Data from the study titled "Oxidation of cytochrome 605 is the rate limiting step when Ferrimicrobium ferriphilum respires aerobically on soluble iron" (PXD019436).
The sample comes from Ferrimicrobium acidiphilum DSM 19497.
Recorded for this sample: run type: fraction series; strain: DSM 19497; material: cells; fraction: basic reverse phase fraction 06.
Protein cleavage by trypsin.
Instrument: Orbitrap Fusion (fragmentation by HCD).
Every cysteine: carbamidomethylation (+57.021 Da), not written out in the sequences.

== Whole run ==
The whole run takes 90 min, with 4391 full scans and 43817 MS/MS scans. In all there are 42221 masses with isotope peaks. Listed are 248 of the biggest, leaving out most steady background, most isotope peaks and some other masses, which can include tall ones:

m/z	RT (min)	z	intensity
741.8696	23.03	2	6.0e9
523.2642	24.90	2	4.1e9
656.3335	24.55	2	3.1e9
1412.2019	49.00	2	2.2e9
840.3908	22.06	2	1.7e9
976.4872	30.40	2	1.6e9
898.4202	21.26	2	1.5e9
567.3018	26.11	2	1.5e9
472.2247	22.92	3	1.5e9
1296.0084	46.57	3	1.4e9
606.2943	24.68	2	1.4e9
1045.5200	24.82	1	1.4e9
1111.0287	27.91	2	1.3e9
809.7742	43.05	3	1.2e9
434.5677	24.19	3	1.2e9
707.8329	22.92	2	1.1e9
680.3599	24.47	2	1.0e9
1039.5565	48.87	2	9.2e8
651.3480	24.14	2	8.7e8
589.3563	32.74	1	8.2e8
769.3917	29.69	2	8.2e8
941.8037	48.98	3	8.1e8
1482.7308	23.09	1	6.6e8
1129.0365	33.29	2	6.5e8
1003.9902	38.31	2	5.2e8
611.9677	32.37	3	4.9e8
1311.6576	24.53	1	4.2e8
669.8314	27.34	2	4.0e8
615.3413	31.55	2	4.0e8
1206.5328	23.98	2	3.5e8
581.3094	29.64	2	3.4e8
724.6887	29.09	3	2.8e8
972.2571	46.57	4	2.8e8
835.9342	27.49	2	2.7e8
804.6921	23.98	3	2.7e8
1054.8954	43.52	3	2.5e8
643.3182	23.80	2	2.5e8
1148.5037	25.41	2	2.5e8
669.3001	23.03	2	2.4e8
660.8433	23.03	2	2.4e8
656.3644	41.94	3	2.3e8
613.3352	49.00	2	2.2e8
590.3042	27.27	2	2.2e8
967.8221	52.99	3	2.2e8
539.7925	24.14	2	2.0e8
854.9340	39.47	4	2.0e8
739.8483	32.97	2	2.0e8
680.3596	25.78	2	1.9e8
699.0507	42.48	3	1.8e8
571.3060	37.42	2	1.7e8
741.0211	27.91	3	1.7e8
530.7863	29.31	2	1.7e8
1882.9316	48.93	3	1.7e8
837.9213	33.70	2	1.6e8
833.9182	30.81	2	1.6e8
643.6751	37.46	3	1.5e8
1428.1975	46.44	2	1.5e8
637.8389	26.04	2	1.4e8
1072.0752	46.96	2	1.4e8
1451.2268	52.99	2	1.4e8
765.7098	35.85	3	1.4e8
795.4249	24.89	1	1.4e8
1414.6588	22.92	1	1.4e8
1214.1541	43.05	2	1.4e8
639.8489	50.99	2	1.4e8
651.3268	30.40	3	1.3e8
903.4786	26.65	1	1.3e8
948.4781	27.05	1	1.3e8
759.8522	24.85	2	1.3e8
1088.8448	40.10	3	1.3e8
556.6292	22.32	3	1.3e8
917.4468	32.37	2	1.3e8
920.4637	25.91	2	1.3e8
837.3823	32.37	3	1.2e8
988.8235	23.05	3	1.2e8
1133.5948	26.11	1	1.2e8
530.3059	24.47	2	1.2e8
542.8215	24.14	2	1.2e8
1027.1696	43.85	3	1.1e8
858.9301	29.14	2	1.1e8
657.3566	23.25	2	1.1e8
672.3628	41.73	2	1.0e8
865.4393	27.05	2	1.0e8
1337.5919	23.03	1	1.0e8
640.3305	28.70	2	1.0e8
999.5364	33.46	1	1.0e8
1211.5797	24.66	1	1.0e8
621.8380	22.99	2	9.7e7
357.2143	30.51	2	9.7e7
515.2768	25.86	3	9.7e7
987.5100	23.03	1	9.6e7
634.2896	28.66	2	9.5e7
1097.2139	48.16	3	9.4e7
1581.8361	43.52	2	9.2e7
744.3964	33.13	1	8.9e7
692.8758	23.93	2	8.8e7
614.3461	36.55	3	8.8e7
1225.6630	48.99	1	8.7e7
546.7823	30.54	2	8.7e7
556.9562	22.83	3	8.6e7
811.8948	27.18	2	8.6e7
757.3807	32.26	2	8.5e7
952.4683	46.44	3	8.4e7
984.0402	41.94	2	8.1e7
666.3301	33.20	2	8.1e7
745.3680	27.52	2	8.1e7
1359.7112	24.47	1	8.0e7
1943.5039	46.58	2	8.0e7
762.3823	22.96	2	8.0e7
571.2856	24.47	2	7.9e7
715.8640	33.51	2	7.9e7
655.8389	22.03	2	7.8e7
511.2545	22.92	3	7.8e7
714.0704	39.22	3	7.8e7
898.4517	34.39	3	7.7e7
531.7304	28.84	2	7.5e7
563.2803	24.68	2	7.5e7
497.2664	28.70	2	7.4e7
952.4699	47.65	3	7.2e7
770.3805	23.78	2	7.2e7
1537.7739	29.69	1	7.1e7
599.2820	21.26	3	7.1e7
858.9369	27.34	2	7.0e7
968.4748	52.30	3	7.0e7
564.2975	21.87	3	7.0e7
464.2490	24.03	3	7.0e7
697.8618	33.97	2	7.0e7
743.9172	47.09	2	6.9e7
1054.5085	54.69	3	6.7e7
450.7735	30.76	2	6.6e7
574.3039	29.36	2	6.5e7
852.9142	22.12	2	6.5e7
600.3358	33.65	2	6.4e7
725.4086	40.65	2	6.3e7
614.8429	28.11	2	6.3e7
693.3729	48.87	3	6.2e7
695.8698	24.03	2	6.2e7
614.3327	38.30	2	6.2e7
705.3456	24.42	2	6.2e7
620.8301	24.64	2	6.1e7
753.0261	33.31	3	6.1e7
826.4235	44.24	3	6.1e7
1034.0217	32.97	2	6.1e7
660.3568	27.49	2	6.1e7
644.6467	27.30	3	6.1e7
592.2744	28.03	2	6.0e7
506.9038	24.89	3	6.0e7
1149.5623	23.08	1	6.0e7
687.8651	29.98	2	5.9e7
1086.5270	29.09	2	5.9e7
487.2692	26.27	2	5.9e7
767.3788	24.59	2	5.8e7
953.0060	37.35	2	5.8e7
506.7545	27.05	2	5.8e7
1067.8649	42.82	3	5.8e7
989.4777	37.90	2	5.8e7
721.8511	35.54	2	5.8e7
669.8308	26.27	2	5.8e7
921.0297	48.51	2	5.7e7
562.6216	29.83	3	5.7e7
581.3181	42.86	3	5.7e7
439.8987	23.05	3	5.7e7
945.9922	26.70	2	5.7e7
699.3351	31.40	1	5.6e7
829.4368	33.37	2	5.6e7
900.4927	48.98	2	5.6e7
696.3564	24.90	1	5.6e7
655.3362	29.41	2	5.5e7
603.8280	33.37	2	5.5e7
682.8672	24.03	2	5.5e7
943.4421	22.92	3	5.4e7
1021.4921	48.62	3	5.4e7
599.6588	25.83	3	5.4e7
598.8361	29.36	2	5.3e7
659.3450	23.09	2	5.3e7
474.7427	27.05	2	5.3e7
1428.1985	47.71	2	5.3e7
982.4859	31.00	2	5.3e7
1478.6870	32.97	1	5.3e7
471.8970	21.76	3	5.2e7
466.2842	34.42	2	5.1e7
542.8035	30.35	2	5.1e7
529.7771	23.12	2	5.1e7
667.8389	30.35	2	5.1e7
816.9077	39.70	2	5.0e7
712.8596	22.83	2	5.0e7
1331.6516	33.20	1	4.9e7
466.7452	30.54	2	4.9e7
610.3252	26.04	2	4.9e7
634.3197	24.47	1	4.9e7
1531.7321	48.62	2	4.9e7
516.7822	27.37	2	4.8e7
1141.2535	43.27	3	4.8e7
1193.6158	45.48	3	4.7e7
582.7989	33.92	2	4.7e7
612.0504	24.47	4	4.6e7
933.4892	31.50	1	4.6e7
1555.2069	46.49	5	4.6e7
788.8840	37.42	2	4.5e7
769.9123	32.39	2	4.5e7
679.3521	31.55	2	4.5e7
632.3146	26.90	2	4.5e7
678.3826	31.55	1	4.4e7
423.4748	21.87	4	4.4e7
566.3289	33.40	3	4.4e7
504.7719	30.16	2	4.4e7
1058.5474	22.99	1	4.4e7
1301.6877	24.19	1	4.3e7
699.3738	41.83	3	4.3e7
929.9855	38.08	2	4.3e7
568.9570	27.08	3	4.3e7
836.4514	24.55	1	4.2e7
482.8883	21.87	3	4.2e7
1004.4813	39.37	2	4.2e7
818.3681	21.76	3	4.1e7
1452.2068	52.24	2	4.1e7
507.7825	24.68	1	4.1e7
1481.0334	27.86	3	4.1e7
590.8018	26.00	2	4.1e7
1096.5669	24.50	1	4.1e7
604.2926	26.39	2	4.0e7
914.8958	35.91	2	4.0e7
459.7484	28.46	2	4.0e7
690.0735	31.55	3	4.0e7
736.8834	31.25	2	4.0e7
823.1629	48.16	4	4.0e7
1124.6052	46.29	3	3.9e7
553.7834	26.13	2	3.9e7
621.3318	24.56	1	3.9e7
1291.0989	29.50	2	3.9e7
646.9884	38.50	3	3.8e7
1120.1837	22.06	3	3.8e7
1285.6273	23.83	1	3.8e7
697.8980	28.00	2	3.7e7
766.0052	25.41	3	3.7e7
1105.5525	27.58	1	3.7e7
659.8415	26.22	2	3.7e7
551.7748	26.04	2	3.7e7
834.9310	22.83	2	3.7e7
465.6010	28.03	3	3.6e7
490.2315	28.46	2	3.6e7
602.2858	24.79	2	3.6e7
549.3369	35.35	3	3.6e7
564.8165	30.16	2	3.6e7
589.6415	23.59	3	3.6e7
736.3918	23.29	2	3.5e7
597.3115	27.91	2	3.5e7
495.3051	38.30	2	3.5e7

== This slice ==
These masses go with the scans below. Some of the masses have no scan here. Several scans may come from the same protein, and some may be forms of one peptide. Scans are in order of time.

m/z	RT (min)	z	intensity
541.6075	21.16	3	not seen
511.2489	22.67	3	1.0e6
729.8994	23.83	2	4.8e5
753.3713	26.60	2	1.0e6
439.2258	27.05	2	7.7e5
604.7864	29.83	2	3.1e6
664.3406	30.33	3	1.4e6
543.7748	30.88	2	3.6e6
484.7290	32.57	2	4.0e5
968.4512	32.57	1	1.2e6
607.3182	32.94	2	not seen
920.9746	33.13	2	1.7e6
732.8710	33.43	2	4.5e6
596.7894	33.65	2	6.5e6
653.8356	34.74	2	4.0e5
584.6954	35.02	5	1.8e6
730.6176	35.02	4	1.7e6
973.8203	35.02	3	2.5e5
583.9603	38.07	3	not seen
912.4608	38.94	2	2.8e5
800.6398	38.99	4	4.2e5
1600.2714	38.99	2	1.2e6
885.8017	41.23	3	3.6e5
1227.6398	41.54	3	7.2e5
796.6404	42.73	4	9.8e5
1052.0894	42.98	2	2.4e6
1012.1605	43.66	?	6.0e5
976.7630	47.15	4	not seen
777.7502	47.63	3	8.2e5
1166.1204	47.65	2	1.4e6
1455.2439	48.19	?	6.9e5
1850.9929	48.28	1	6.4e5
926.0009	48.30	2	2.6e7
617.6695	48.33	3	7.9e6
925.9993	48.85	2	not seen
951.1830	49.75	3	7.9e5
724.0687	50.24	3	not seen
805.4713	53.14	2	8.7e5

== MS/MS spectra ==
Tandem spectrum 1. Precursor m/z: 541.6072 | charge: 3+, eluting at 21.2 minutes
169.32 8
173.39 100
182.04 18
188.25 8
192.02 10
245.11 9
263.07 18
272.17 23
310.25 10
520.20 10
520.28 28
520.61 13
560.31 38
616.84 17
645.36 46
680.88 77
Hits:
  DM[Oxidation]AGLGLARPHSEPR: 90%
Protein: L-cysteine:1D-myo-inositol 2-amino-2-deoxy-alpha-D-glucopyranoside ligase (mshC, A0A0D8FY50)
Labelled peaks:
263.07 b2
272.17 y2
560.31 y10(2+)
616.84 y11(2+)
645.36 y12(2+)
680.88 y13(2+)

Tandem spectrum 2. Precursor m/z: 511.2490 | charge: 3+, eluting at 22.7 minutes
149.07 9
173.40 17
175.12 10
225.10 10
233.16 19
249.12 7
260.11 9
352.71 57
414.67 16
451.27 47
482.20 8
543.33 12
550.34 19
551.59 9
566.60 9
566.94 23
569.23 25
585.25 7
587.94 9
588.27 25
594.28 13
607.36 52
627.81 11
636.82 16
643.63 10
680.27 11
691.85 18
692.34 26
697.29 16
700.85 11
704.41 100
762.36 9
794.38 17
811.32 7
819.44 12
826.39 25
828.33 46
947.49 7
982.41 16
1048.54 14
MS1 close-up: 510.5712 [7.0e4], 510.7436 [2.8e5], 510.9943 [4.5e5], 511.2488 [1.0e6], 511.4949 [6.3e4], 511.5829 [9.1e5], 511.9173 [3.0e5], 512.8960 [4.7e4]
Hits:
  MQSHTQDPGVYIR: 99%
Protein: Putative GTPase (FEAC_06530, A0A0D8FX37)
Labelled peaks:
175.12 y1
225.10 int. SH
260.11 b2
352.71 y6(2+)
414.67 b7(2+)
451.27 y3
482.20 int. HTQD
550.34 y4
585.25 b5
607.36 y5
627.81 y11-H2O(2+)
636.82 y11(2+)
691.85 y12-H2O(2+)
692.34 y12-NH3(2+)
700.85 y12(2+)
704.41 y6
819.44 y7
828.33 b7
947.49 y8
982.41 b9
1048.54 y9

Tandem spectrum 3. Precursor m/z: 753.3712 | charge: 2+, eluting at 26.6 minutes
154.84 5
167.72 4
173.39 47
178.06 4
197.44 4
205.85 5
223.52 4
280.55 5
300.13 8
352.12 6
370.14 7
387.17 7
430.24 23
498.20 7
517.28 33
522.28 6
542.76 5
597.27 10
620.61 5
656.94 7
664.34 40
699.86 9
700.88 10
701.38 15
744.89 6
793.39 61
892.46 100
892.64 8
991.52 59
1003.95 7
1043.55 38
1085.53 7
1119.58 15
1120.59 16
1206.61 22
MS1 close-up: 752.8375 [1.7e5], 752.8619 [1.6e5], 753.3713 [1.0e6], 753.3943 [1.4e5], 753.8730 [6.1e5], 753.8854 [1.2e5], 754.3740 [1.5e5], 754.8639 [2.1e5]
Hits:
  AGGNSQVVEFSPTGR: 99%
Protein: Lipoprotein LpqB (FEAC_19450, A0A0D8FST7)
Labelled peaks:
300.13 b4
370.14 b5-NH3
387.17 b5
430.24 y4
498.20 b6-NH3
517.28 y5
597.27 b7-NH3
664.34 y6
793.39 y7
892.46 y8
991.52 y9
1119.58 y10
1120.59 y10 13C
1206.61 y11

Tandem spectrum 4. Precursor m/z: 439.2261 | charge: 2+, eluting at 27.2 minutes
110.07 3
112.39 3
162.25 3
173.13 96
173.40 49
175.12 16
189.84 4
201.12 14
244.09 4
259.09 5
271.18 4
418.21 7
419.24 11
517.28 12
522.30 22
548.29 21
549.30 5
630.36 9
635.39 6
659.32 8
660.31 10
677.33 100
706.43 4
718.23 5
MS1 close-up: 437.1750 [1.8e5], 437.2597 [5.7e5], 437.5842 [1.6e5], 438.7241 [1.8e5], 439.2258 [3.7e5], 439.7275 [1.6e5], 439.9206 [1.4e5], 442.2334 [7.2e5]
Hits:
  SIEEMIR: 98%
Protein: MerR family regulatory protein (FEAC_03430, A0A0D8FXU3)
Labelled peaks:
173.13 a2
175.12 y1
201.12 b2
259.09 int. EE
271.18 y2-NH3
419.24 y3
548.29 y4
659.32 y5-H2O
660.31 y5-NH3
677.33 y5

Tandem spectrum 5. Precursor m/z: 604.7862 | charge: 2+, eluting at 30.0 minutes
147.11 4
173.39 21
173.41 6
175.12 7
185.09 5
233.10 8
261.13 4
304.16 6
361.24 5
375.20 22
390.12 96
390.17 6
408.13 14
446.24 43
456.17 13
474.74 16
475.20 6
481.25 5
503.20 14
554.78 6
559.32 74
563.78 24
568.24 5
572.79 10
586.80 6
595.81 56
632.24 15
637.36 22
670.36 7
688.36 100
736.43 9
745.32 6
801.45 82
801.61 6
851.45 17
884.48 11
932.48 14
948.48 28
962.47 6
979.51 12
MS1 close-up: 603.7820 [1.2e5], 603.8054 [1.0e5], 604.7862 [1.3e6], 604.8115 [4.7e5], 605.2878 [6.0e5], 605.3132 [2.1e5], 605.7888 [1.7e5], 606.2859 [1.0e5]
Hits:
  EMM[Oxidation]LELAAER: 98%
Protein: L-cysteine:1D-myo-inositol 2-amino-2-deoxy-alpha-D-glucopyranoside ligase (mshC, A0A0D8FY50)
Labelled peaks:
175.12 y1
233.10 a2
261.13 int. M[Oxidation]L
304.16 y2
375.20 y3
390.12 b3-H2O
390.17 int. M[Oxidation]LE
408.13 b3
446.24 y4
474.74 y8(2+)
503.20 b4-H2O
559.32 y5
572.79 p-CH4SO(2+)
632.24 b5-H2O
670.36 y6-H2O
688.36 y6
801.45 y7
884.48 y8-CH4SO
948.48 y8

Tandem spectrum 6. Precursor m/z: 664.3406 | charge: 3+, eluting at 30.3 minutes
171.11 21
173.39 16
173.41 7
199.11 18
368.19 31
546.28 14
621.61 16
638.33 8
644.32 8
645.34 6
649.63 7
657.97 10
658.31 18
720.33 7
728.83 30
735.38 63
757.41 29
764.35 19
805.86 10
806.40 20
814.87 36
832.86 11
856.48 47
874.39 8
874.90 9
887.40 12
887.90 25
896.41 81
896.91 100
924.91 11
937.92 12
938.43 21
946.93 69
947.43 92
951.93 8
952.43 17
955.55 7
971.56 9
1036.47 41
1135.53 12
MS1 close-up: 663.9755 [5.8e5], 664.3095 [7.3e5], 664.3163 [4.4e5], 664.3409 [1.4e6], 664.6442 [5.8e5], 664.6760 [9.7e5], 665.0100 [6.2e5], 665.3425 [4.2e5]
Hits:
  SLDKEAIVVN[Deamidated]DAPGFATSR: 85%
Protein: 3-hydroxybutyryl-CoA dehydrogenase (fadB23, A0A0D8FX34)
Labelled peaks:
368.19 y7(2+)
638.33 y6
644.32 b6
735.38 y7
757.41 b7
806.40 y8
856.48 b8
955.55 b9
1036.47 y10
1135.53 y11

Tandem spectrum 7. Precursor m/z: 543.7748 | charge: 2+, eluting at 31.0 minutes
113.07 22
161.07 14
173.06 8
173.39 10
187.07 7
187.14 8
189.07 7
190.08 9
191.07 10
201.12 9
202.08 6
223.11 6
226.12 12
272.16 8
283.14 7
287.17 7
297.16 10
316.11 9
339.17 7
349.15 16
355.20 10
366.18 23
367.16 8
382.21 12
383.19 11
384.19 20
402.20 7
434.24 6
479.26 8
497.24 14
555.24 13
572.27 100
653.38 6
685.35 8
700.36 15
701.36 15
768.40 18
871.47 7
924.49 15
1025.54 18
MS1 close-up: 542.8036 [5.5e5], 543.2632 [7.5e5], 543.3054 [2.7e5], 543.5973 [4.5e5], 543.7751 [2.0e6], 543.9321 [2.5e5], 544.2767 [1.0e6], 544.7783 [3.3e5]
Hits:
  GGSLSIPQGVN[Deamidated]G: 75%
  GGSLSIPQ[Deamidated]GVNG: 10%
Protein: Lipoprotein LpqB (FEAC_19450, A0A0D8FST7), if the peptide is right
Labelled peaks, taking the likeliest candidate:
173.06 y2-H2O
191.07 y2
202.08 b3
283.14 int. PQG
297.16 b4-H2O
382.21 int. PQGV
384.19 b5-H2O
402.20 b5
555.24 y6-NH3
572.27 y6
685.35 y7

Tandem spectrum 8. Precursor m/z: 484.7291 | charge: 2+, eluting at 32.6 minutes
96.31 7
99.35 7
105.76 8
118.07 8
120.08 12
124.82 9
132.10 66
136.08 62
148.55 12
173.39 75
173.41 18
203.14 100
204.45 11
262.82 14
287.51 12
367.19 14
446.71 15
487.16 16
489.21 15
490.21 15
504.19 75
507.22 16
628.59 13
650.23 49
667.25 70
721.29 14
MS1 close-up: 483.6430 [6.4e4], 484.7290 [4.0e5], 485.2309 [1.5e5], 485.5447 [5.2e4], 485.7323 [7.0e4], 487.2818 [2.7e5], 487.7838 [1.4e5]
Hits:
  CSAANYVAL: 98%
Protein: Lipoprotein LpqB (FEAC_19450, A0A0D8FST7)
Labelled peaks:
132.10 y1
136.08 immonium Y
203.14 y2
487.16 b5-NH3
504.19 b5
650.23 b6-NH3
667.25 b6

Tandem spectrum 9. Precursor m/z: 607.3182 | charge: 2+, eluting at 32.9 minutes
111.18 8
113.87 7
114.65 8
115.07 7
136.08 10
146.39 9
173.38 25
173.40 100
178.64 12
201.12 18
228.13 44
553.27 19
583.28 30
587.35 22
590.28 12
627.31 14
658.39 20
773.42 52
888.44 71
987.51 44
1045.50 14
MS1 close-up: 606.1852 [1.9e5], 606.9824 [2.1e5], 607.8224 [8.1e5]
Hits: none found

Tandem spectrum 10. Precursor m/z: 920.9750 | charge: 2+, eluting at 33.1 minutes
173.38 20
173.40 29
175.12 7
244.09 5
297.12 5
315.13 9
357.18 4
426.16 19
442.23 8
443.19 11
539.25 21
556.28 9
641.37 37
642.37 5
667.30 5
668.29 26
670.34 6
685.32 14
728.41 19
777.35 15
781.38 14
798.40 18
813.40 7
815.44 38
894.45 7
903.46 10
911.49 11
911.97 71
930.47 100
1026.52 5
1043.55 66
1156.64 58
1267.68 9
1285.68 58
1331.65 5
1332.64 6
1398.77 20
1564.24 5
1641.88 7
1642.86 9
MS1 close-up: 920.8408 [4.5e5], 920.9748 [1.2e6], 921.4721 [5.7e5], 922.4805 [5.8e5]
Hits:
  QADQLELIDSSPQQLR: 99%
Protein: Sensor protein KdpD (kdpD2, A0A0D8FTI1)
Labelled peaks:
175.12 y1
244.09 int. DQ
297.12 b3-H2O
315.13 b3
426.16 b4-NH3
443.19 b4
539.25 b5-NH3
556.28 b5
641.37 y5
667.30 b6-H2O
668.29 b6-NH3
685.32 b6
728.41 y6
781.38 b7-NH3
798.40 b7
815.44 y7
894.45 b8-NH3
911.49 b8
911.97 p-H2O(2+)
930.47 y8
1026.52 b9
1043.55 y9
1156.64 y10
1285.68 y11
1398.77 y12

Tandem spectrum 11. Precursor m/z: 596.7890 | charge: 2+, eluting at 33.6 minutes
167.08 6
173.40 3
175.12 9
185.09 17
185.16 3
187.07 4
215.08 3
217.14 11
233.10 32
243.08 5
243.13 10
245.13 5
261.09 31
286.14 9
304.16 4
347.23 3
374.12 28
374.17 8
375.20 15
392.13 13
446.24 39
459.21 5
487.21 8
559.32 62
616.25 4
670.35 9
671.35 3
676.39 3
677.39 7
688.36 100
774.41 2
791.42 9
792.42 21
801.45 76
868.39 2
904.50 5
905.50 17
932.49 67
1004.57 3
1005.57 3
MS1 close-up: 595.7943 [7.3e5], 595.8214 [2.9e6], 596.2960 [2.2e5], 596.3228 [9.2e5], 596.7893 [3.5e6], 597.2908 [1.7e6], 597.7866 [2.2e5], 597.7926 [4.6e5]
Compared with scan 5, this peptide measures about 15.99 Da lighter. Shared peaks include scan 5's y1, y2, y3, y4, y5, y6 and y7. Moved by the same mass: scan 5's b3 to 392.13, y8 to 932.49.
Hits:
  EMMLELAAER: 99%
Protein: L-cysteine:1D-myo-inositol 2-amino-2-deoxy-alpha-D-glucopyranoside ligase (mshC, A0A0D8FY50)
Labelled peaks:
175.12 y1
217.14 int. ML-CO
233.10 a2
243.08 b2-H2O
243.13 int. LE
245.13 int. ML
261.09 b2
304.16 y2
374.12 b3-H2O
374.17 int. MLE
375.20 y3
392.13 b3
446.24 y4
487.21 b4-H2O
559.32 y5
616.25 b5-H2O
670.35 y6-H2O
688.36 y6
801.45 y7
932.49 y8
Likely interfering peptide: ADVLDTLDTVK, charge 2, m/z 595.32; its peaks: b2 187.07, b3 286.14, y3 347.23, y6 676.39, y7 791.42, y8 904.50

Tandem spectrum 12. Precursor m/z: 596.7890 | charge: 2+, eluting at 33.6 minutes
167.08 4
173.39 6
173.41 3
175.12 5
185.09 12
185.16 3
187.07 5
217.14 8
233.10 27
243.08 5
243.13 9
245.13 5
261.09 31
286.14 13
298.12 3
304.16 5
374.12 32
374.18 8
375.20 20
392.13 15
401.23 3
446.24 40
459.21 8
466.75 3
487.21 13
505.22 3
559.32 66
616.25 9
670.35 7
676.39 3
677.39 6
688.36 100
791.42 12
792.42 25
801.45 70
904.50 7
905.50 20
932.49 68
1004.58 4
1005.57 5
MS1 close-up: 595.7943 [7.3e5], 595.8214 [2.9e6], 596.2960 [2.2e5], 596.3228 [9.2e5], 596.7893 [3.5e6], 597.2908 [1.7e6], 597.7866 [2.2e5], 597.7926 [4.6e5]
The same precursor as scan 11 and at about the same time. Shared peaks include that scan's y1, y2, y3, y4, y5, y6, y7 and y8.
Hits:
  EMMLELAAER: 99%
Protein: L-cysteine:1D-myo-inositol 2-amino-2-deoxy-alpha-D-glucopyranoside ligase (mshC, A0A0D8FY50)
Labelled peaks:
175.12 y1
217.14 int. ML-CO
233.10 a2
243.08 b2-H2O
243.13 int. LE
245.13 int. ML
261.09 b2
304.16 y2
374.12 b3-H2O
374.18 int. MLE
375.20 y3
392.13 b3
401.23 y7(2+)
446.24 y4
466.75 y8(2+)
487.21 b4-H2O
505.22 b4
559.32 y5
616.25 b5-H2O
670.35 y6-H2O
688.36 y6
801.45 y7
932.49 y8
Likely interfering peptide: ADVLDTLDTVK, charge 2, m/z 595.32; its peaks: b2 187.07, b3 286.14, y6 676.39, y7 791.42, y8 904.50

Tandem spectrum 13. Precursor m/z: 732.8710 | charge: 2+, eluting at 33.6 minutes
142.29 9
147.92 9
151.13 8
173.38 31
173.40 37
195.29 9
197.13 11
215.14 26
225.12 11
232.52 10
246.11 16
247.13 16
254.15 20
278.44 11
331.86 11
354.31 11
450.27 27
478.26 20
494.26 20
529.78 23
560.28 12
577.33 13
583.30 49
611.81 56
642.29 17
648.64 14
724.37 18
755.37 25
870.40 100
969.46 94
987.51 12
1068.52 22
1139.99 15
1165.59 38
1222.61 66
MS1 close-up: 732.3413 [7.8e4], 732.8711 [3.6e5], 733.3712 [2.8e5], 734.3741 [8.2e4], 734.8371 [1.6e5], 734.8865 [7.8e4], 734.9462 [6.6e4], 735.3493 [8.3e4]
Hits:
  ELGPVVDIHGGGSDL: 99%
Protein: L-cysteine:1D-myo-inositol 2-amino-2-deoxy-alpha-D-glucopyranoside ligase (mshC, A0A0D8FY50)
Labelled peaks:
197.13 int. PV
215.14 a2
225.12 b2-H2O
247.13 y2
254.15 int. GPV
478.26 b5-H2O
577.33 b6-H2O
583.30 y12(2+)
611.81 y13(2+)
642.29 y7
724.37 p-NH3(2+)
755.37 y8
870.40 y9
969.46 y10
1068.52 y11
1165.59 y12
1222.61 y13

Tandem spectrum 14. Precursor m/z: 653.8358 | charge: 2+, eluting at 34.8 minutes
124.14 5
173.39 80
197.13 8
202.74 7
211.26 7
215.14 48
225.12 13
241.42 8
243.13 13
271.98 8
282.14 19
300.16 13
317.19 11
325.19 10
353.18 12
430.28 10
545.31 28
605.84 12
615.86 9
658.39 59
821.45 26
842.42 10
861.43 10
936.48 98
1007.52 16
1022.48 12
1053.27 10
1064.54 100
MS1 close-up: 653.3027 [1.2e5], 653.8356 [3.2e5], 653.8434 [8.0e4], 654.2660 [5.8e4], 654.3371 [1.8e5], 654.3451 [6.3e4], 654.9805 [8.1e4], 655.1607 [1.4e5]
Hits:
  EIGAN[Deamidated]YLDLAAR: 99%
Protein: L-cysteine:1D-myo-inositol 2-amino-2-deoxy-alpha-D-glucopyranoside ligase (mshC, A0A0D8FY50)
Labelled peaks:
215.14 a2
225.12 b2-H2O
243.13 b2
282.14 b3-H2O
300.16 b3
317.19 y3
353.18 b4-H2O
430.28 y4
545.31 y5
658.39 y6
821.45 y7
936.48 y8
1007.52 y9
1064.54 y10

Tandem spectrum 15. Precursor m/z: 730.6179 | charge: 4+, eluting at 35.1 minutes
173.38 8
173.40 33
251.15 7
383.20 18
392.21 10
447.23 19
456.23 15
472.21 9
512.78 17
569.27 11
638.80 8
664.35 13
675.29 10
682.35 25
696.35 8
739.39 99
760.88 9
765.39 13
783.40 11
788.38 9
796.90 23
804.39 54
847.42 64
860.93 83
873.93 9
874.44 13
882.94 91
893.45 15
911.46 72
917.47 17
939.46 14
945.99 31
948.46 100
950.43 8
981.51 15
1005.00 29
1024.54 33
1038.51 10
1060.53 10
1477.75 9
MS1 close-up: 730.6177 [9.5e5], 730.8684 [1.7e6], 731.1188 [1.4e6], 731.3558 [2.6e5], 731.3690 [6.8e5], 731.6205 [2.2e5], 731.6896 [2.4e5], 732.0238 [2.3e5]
Hits:
  IHSSGSITQIMATDPTLQHLLSSGHCK: 99%
Protein: Lipoprotein LpqB (FEAC_19450, A0A0D8FST7)
Labelled peaks:
251.15 b2
383.20 b8-H2O(2+)
392.21 b8(2+)
447.23 b9-H2O(2+)
456.23 b9(2+)
512.78 b10(2+)
569.27 b6
664.35 b13(2+)
675.29 y6
682.35 b7
739.39 y13(2+)
765.39 b8-H2O
783.40 b8
788.38 y7
796.90 y14(2+)
847.42 y15(2+)
873.93 y16-H2O(2+)
874.44 y16-H2O(2+) 13C
882.94 y16(2+)
893.45 b9-H2O
911.46 b9
939.46 y17-H2O(2+)
948.46 y17(2+)
1005.00 y18(2+)
1024.54 b10
1060.53 y19-NH3(2+)
1477.75 y13

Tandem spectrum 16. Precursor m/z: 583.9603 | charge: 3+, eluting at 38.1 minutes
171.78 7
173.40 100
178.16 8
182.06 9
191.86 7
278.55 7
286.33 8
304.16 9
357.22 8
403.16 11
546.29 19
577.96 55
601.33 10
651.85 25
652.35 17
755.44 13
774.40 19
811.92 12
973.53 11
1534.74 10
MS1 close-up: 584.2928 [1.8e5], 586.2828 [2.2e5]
Hits:
  QN[Deamidated]GFTDIAKEVIEER: 80%
  Q[Deamidated]NGFTDIAKEVIEER: 5%
Protein: 3-hydroxybutyryl-CoA dehydrogenase (fadB23, A0A0D8FX34)
Labelled peaks, taking the likeliest candidate:
304.16 y2
357.22 int. KEV
546.29 y4
577.96 p-H2O(3+)
601.33 y10(2+)
651.85 y11(2+)
774.40 y6
973.53 y8

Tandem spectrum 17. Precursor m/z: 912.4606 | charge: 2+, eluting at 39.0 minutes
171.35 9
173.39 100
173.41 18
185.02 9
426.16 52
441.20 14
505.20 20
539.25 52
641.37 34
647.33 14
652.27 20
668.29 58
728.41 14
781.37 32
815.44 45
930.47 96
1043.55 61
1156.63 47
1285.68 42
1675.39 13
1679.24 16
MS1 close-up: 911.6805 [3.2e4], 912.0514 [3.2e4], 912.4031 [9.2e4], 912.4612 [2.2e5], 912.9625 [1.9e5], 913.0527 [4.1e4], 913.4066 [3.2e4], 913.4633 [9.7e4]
Compared with scan 10, this peptide measures about 17.03 Da lighter. Shared peaks include scan 10's y5, y6, y7, y8, y9, y10 and y11. Shifted by that mass: scan 10's b4 to 426.16, b5 to 539.25, b6 to 668.29, b7 to 781.37.
Hits:
  [Gln->pyro-Glu]-QADQLELIDSSPQQLR: 99%
Protein: Sensor protein KdpD (kdpD2, A0A0D8FTI1)
Labelled peaks:
426.16 b4
539.25 b5
641.37 y5
668.29 b6
728.41 y6
781.37 b7
815.44 y7
930.47 y8
1043.55 y9
1156.63 y10
1285.68 y11

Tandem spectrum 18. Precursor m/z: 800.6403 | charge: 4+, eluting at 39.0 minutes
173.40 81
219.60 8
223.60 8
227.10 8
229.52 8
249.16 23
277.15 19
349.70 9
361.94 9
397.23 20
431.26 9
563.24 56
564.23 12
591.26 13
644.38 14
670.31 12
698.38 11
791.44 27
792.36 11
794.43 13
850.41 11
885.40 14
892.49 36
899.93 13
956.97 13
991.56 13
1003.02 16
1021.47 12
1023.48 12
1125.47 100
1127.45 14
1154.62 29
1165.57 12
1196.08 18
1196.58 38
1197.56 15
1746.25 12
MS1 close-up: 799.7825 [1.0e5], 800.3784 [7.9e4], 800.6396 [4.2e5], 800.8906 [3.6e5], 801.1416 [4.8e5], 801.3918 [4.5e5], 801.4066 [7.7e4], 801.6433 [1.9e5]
Hits:
  IYTCGITPYDAAHM[Oxidation]GHAAVYVTFDLLQR: 90%
Protein: L-cysteine:1D-myo-inositol 2-amino-2-deoxy-alpha-D-glucopyranoside ligase (mshC, A0A0D8FY50)
Labelled peaks:
249.16 a2
277.15 b2
644.38 y5
698.38 y12(2+)
791.44 y6
892.49 y7
991.56 y8
1023.48 b19(2+)
1154.62 y9
1196.08 y21(2+)
1196.58 y21(2+) 13C

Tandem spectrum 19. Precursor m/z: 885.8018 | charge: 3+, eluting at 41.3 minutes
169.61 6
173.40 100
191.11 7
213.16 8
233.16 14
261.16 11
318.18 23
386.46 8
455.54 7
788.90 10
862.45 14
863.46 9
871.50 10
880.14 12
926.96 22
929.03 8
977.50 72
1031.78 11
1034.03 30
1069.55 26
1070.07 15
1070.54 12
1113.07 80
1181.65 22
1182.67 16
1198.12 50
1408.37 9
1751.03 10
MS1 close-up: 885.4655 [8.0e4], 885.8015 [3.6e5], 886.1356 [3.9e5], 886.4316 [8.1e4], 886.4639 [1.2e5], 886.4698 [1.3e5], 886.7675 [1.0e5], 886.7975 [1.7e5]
Hits:
  FLGLSALTEFSGGGHPAAAAVIGPTTGR: 90%
Protein: Lipoprotein LpqB (FEAC_19450, A0A0D8FST7)
Labelled peaks:
213.16 int. VI
233.16 a2
261.16 b2
318.18 b3
788.90 y18(2+)
862.45 y19(2+)
871.50 y9
880.14 p-NH3(3+)
926.96 y20(2+)
977.50 y21(2+)
1034.03 y22(2+)
1069.55 y23(2+)
1113.07 y24(2+)
1181.65 y13
1198.12 y26(2+)

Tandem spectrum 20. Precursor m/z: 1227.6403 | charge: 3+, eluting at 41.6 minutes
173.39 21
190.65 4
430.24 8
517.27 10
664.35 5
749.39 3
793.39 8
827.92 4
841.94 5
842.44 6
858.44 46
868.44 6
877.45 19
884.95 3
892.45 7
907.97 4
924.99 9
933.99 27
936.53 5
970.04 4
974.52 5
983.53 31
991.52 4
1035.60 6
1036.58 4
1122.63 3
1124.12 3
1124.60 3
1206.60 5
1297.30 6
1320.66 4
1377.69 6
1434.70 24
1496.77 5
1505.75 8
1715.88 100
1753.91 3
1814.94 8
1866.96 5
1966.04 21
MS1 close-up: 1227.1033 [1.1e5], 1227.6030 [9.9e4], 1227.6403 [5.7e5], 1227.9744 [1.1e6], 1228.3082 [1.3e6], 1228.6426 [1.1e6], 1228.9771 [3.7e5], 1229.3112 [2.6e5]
Relative to scan 3, this peptide measures about 2175.17 Da heavier. Recurring here: that scan's y4, y5, y6, y7, y8, y9 and y11.
Hits:
  GRPVASPSLAVSSTGEWALVPLAGGNSQVVEFSPTGR: 99%
Protein: Lipoprotein LpqB (FEAC_19450, A0A0D8FST7)
Labelled peaks:
430.24 y4
517.27 y5
664.35 y6
793.39 y7
841.94 b17(2+)
842.44 b17(2+) 13C
858.44 y17(2+)
868.44 b18-H2O(2+)
877.45 b18(2+)
892.45 y8
907.97 y18(2+)
924.99 b19-H2O(2+)
933.99 b19(2+)
936.53 b10
974.52 b20-H2O(2+)
983.53 b20(2+)
991.52 y9
1035.60 b11
1122.63 b12
1124.12 b23(2+)
1206.60 y11
1320.66 y12
1377.69 y13
1434.70 y14
1496.77 b16
1505.75 y15
1715.88 y17
1814.94 y18
1866.96 b19
1966.04 b20

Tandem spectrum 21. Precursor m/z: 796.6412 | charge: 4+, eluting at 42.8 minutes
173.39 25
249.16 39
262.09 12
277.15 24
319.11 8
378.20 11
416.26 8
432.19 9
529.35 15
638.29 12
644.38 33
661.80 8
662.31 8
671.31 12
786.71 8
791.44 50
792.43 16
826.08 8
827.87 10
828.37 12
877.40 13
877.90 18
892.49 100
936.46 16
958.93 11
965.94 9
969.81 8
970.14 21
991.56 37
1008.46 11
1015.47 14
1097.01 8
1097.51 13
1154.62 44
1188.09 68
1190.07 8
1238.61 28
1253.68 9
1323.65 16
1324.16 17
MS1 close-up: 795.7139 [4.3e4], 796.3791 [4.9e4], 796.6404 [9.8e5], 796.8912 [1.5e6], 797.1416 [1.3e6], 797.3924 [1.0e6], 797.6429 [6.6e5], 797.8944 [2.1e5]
Relative to scan 18, the neutral mass is about 16.00 Da lighter. Recurring here: scan 18's b2, y5, y6, y7, y8 and y9. Shifted by that mass, divided by the ion's charge: scan 18's b19(2+) to 1015.47, y21(2+) to 1188.09.
Hits:
  IYTCGITPYDAAHMGHAAVYVTFDLLQR: 90%
Protein: L-cysteine:1D-myo-inositol 2-amino-2-deoxy-alpha-D-glucopyranoside ligase (mshC, A0A0D8FY50)
Labelled peaks:
249.16 a2
262.09 int. TC
277.15 b2
319.11 int. TCG
378.20 b3
416.26 y3
432.19 int. TCGI
529.35 y4
644.38 y5
791.44 y6
826.08 y22(3+)
892.49 y7
965.94 b18(2+)
969.81 y26(3+)
970.14 y26(3+) 13C
991.56 y8
1015.47 b19(2+)
1097.01 b20(2+)
1097.51 b20(2+) 13C
1154.62 y9
1188.09 y21(2+)
1238.61 y22(2+)
1253.68 y10

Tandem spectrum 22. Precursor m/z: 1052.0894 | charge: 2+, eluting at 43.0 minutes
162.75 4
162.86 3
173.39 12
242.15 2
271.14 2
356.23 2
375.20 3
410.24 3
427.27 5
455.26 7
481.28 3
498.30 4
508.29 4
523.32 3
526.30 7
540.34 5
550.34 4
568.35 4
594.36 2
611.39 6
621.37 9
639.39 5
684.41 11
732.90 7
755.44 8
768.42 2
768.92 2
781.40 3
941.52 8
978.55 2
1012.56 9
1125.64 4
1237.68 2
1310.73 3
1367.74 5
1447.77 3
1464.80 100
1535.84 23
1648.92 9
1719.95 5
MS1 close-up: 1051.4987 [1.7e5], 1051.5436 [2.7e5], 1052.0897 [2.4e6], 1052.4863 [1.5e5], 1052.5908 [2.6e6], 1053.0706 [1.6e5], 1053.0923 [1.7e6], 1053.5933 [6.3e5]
Hits:
  GGVGLALAPGGQIAWAPVIAER: 99%
Protein: Lipoprotein LpqB (FEAC_19450, A0A0D8FST7)
Labelled peaks:
242.15 int. QI
271.14 b4
375.20 y3
427.27 a6
455.26 b6
550.34 b7-H2O
568.35 b7
611.39 a8
621.37 b8-H2O
639.39 b8
684.41 y6
732.90 y14(2+)
755.44 y7
768.42 y15(2+)
768.92 y15(2+) 13C
941.52 y8
978.55 b12
1012.56 y9
1125.64 y10
1310.73 y12
1367.74 y13
1447.77 y14-NH3
1464.80 y14
1535.84 y15
1648.92 y16
1719.95 y17

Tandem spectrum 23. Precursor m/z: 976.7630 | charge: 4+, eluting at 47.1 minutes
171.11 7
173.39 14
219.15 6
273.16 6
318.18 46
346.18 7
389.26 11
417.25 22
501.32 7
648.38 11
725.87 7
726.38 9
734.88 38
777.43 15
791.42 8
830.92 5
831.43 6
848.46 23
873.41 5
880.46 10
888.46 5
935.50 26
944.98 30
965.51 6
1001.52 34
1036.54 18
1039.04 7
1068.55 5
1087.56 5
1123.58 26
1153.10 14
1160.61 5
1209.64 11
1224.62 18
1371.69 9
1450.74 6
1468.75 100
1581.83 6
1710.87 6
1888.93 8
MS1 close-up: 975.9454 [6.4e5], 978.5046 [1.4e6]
Hits: unknown

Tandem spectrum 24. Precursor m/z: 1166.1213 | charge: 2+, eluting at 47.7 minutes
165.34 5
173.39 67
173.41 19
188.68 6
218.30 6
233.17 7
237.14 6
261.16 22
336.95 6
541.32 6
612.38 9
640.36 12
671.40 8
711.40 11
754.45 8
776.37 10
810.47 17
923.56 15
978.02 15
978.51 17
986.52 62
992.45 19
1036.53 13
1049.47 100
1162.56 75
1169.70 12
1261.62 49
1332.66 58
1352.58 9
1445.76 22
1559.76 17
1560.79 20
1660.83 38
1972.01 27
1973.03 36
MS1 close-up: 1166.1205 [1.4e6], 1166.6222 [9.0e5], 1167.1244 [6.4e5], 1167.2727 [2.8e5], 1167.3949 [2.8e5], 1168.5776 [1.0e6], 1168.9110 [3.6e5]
Hits:
  LFVPTLTNLAVIGTDTEWGQR: 99%
Protein: UDP-N-acetylmuramyl-tripeptide synthetase (murE1, A0A0D8FYN7)
Labelled peaks:
233.17 a2
261.16 b2
640.36 int. PTLTNL
754.45 b7-H2O
776.37 y6
986.52 y18(2+)
992.45 y8
1049.47 y9
1162.56 y10
1169.70 b11
1261.62 y11
1332.66 y12
1445.76 y13
1559.76 y14
1660.83 y15

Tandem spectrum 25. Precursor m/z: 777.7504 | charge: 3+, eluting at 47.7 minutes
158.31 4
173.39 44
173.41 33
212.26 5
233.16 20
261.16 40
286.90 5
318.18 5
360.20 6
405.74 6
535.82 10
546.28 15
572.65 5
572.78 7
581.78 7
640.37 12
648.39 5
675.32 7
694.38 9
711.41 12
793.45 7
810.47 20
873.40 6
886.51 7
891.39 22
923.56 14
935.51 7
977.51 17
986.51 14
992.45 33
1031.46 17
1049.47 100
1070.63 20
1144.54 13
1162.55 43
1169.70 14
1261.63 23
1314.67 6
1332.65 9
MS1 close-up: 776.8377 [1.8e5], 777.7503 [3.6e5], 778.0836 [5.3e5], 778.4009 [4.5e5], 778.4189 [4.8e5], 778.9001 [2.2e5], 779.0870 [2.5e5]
Same neutral mass as scan 24, at another charge and at about the same time. Shared peaks include scan 24's b2, b11, y8, y9, y10, y11, y12 and y18(2+).
Hits:
  LFVPTLTNLAVIGTDTEWGQR: 99%
Protein: UDP-N-acetylmuramyl-tripeptide synthetase (murE1, A0A0D8FYN7)
Labelled peaks:
233.16 a2
261.16 b2
360.20 y3
546.28 y4
572.78 y10-H2O(2+)
581.78 y10(2+)
640.37 int. PTLTNL
675.32 y5
886.51 b8
891.39 y7
977.51 y18-H2O(2+)
986.51 y18(2+)
992.45 y8
1031.46 y9-H2O
1049.47 y9
1070.63 b10
1144.54 y10-H2O
1162.55 y10
1169.70 b11
1261.63 y11
1332.65 y12

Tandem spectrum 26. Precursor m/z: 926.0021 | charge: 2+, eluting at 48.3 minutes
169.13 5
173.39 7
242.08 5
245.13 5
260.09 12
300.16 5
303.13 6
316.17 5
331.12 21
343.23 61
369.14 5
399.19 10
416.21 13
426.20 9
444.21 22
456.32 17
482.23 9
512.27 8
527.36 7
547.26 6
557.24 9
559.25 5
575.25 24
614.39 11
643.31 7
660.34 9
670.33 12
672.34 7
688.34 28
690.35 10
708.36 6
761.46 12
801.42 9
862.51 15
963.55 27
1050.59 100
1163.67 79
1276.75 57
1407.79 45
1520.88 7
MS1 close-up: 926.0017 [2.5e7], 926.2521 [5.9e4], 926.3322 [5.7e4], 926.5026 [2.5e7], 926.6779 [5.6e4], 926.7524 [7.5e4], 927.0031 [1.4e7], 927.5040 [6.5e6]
Hits:
  GSDALMLISTTFSALPVK: 99%
Protein: Lipoprotein LpqB (FEAC_19450, A0A0D8FST7)
Labelled peaks:
242.08 b3-H2O
245.13 int. LM
260.09 b3
300.16 int. DAL
303.13 a4
316.17 int. ALM
331.12 b4
343.23 y3
416.21 a5
426.20 b5-H2O
444.21 b5
456.32 y4
527.36 y5
547.26 a6
557.24 b6-H2O
575.25 b6
614.39 y6
660.34 a7
670.33 b7-H2O
688.34 b7
761.46 y7
801.42 b8
862.51 y8
963.55 y9
1050.59 y10
1163.67 y11
1276.75 y12
1407.79 y13
1520.88 y14

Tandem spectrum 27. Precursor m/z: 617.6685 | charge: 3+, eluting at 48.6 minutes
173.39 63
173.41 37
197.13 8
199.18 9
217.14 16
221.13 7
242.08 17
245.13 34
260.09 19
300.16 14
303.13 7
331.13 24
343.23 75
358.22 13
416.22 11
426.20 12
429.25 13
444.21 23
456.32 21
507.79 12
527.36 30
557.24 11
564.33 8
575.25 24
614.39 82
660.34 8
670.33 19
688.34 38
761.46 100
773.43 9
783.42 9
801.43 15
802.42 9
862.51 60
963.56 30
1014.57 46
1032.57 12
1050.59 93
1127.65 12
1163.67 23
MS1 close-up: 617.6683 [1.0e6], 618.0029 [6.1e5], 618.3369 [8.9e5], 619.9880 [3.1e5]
The same neutral mass as scan 26, in a different charge state and at about the same time. Shared peaks include scan 26's y4, y5, y6, y7, y8, y9, y10 and y11.
Hits:
  GSDALMLISTTFSALPVK: 99%
Protein: Lipoprotein LpqB (FEAC_19450, A0A0D8FST7)
Labelled peaks:
197.13 int. PV
217.14 int. LM-CO
242.08 b3-H2O
245.13 int. LM
260.09 b3
300.16 int. DAL
303.13 a4
331.13 b4
343.23 y3
358.22 int. LML
416.22 a5
426.20 b5-H2O
429.25 int. ALML
444.21 b5
456.32 y4
527.36 y5
557.24 b6-H2O
575.25 b6
614.39 y6
660.34 a7
670.33 b7-H2O
688.34 b7
761.46 y7
783.42 b8-H2O
862.51 y8
963.56 y9
1032.57 y10-H2O
1050.59 y10
1163.67 y11

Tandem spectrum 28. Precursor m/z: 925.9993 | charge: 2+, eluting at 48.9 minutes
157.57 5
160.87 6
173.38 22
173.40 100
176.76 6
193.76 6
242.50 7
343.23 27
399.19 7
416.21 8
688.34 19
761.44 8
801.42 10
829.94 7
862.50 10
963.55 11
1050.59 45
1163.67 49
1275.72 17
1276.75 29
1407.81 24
Same neutral mass as scan 27, in a different charge state and at about the same time. Shared peaks include scan 27's b7, y3, y8, y9, y10 and y11.
Hits:
  GSDALMLISTTFSALPVK: 90%
Protein: Lipoprotein LpqB (FEAC_19450, A0A0D8FST7)
Labelled peaks:
343.23 y3
688.34 b7
801.42 b8
862.50 y8
963.55 y9
1050.59 y10
1163.67 y11
1276.75 y12
1407.81 y13

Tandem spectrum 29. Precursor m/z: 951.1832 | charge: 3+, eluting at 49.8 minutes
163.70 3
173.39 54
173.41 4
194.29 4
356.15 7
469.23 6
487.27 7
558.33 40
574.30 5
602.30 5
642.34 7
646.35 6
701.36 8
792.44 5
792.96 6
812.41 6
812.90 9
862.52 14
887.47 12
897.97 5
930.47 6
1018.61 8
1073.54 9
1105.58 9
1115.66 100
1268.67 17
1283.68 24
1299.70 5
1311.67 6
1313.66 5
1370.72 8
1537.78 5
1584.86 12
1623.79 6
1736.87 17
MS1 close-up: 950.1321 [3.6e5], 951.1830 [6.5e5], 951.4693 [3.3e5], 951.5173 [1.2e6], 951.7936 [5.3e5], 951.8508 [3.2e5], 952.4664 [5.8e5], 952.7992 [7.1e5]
Hits:
  AKEGIFLAFQYPEEIPGVSVIQFLR: 90%
Protein: Vegetative protein 296 (sufC1, A0A0D8FYZ6)
Labelled peaks:
356.15 int. PEE
469.23 int. PEEI
558.33 y10(2+)
646.35 b6
792.44 y14(2+)
812.41 b14(2+)
812.90 b14(2+) 13C
862.52 y7
1018.61 y9
1105.58 b10
1115.66 y10
1268.67 b11
1623.79 b14
1736.87 b15

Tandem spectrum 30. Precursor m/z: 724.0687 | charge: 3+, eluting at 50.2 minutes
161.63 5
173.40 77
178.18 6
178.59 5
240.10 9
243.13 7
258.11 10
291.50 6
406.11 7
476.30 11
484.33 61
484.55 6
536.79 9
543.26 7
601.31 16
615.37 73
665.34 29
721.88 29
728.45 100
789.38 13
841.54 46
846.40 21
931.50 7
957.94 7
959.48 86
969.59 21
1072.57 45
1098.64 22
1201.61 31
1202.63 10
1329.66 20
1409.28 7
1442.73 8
Hits:
  TSTDREVGLIEQLLMPLVR: 99%
Protein: MerR family regulatory protein (FEAC_03430, A0A0D8FXU3)
Labelled peaks:
240.10 int. EQ-H2O
243.13 int. IE
258.11 int. EQ
484.33 y4
536.79 b10(2+)
543.26 b5-H2O
601.31 b11(2+)
615.37 y5
665.34 b12(2+)
721.88 b13(2+)
728.45 y6
789.38 b7
841.54 y7
846.40 b8
959.48 b9
969.59 y8
1072.57 b10
1098.64 y9
1201.61 b11
1329.66 b12

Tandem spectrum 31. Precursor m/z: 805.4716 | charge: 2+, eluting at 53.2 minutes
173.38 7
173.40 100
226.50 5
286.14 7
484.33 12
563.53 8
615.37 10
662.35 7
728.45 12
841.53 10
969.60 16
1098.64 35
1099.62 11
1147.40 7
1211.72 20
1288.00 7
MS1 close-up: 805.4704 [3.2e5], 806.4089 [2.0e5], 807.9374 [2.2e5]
Compared with scan 30, this peptide measures about 560.26 Da lighter. Recurring here: that scan's y4, y5, y6, y7, y8 and y9. Shifted by that mass: scan 30's b8 to 286.14 (b3 here).
Hits:
  EVGLIEQLLMPLVR: 99%
Protein: MerR family regulatory protein (FEAC_03430, A0A0D8FXU3)
Labelled peaks:
286.14 b3
484.33 y4
615.37 y5
728.45 y6
841.53 y7
969.60 y8
1098.64 y9
1211.72 y10

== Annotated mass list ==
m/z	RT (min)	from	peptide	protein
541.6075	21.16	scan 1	DM[Oxidation]AGLGLARPHSEPR	mshC
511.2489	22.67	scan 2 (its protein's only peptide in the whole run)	MQSHTQDPGVYIR	Putative GTPase (A0A0D8FX37) (rests on one peptide)
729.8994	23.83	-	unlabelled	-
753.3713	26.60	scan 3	AGGNSQVVEFSPTGR	Lipoprotein LpqB (A0A0D8FST7)
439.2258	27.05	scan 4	SIEEMIR	MerR family regulatory protein (A0A0D8FXU3)
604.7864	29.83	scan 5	EMM[Oxidation]LELAAER	mshC
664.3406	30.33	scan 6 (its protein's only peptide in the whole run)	SLDKEAIVVN[Deamidated]DAPGFATSR	fadB23 (rests on one peptide)
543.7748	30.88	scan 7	GGSLSIPQGVN[Deamidated]G (uncertain)	Lipoprotein LpqB (A0A0D8FST7), if the peptide is right
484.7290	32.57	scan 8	CSAANYVAL	Lipoprotein LpqB (A0A0D8FST7)
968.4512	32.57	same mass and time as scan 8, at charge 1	CSAANYVAL	Lipoprotein LpqB (A0A0D8FST7)
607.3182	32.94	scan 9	unlabelled	-
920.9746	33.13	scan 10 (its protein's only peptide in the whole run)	QADQLELIDSSPQQLR	kdpD2 (rests on one peptide)
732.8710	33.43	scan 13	ELGPVVDIHGGGSDL	mshC
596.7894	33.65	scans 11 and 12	EMMLELAAER	mshC
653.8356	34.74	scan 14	EIGAN[Deamidated]YLDLAAR	mshC
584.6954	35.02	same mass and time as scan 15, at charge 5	IHSSGSITQIMATDPTLQHLLSSGHCK	Lipoprotein LpqB (A0A0D8FST7)
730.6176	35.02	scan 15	IHSSGSITQIMATDPTLQHLLSSGHCK	Lipoprotein LpqB (A0A0D8FST7)
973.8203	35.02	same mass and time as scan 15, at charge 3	IHSSGSITQIMATDPTLQHLLSSGHCK	Lipoprotein LpqB (A0A0D8FST7)
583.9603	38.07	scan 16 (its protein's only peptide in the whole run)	QN[Deamidated]GFTDIAKEVIEER (uncertain)	fadB23 (rests on one peptide)
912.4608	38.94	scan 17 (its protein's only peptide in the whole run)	[Gln->pyro-Glu]-QADQLELIDSSPQQLR	kdpD2 (rests on one peptide)
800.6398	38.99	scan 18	IYTCGITPYDAAHM[Oxidation]GHAAVYVTFDLLQR	mshC
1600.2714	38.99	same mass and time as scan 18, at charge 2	IYTCGITPYDAAHM[Oxidation]GHAAVYVTFDLLQR	mshC
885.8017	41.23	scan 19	FLGLSALTEFSGGGHPAAAAVIGPTTGR	Lipoprotein LpqB (A0A0D8FST7)
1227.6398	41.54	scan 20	GRPVASPSLAVSSTGEWALVPLAGGNSQVVEFSPTGR	Lipoprotein LpqB (A0A0D8FST7)
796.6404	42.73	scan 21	IYTCGITPYDAAHMGHAAVYVTFDLLQR	mshC
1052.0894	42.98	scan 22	GGVGLALAPGGQIAWAPVIAER	Lipoprotein LpqB (A0A0D8FST7)
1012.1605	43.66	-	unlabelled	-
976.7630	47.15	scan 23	unlabelled	-
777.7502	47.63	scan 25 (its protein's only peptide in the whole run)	LFVPTLTNLAVIGTDTEWGQR	murE1 (rests on one peptide)
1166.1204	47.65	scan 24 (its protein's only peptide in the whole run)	LFVPTLTNLAVIGTDTEWGQR	murE1 (rests on one peptide)
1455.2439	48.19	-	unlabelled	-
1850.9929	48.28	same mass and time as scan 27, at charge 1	GSDALMLISTTFSALPVK	Lipoprotein LpqB (A0A0D8FST7)
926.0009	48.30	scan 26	GSDALMLISTTFSALPVK	Lipoprotein LpqB (A0A0D8FST7)
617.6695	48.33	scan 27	GSDALMLISTTFSALPVK	Lipoprotein LpqB (A0A0D8FST7)
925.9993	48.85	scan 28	GSDALMLISTTFSALPVK	Lipoprotein LpqB (A0A0D8FST7)
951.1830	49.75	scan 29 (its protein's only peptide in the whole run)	AKEGIFLAFQYPEEIPGVSVIQFLR	sufC1 (rests on one peptide)
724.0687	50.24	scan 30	TSTDREVGLIEQLLMPLVR	MerR family regulatory protein (A0A0D8FXU3)
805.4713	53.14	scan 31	EVGLIEQLLMPLVR	MerR family regulatory protein (A0A0D8FXU3)

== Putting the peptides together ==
- Scans 1, 5, 11, 12, 13, 14, 18 and 21: 5 peptides of L-cysteine:1D-myo-inositol 2-amino-2-deoxy-alpha-D-glucopyranoside ligase (mshC, A0A0D8FY50). These scans cover residues 22-49, 77-88, 96-110, 157-166 and 216-230 of its 373 residues.
- Scans 3, 8, 15, 19, 20, 22, 26, 27 and 28: 7 peptides of Lipoprotein LpqB (FEAC_19450, A0A0D8FST7). These scans cover residues 86-107, 165-191, 211-219, 238-283 and 286-322 of its 380 residues. Scan 7 may belong here too.
- Scans 4, 30 and 31: 3 peptides of MerR family regulatory protein (FEAC_03430, A0A0D8FXU3). These scans cover residues 119-125 and 169-187 of its 232 residues.
- Scans 6 and 16: 2 peptides of 3-hydroxybutyryl-CoA dehydrogenase (fadB23, A0A0D8FX34). These scans cover residues 42-56 and 159-177 of its 267 residues.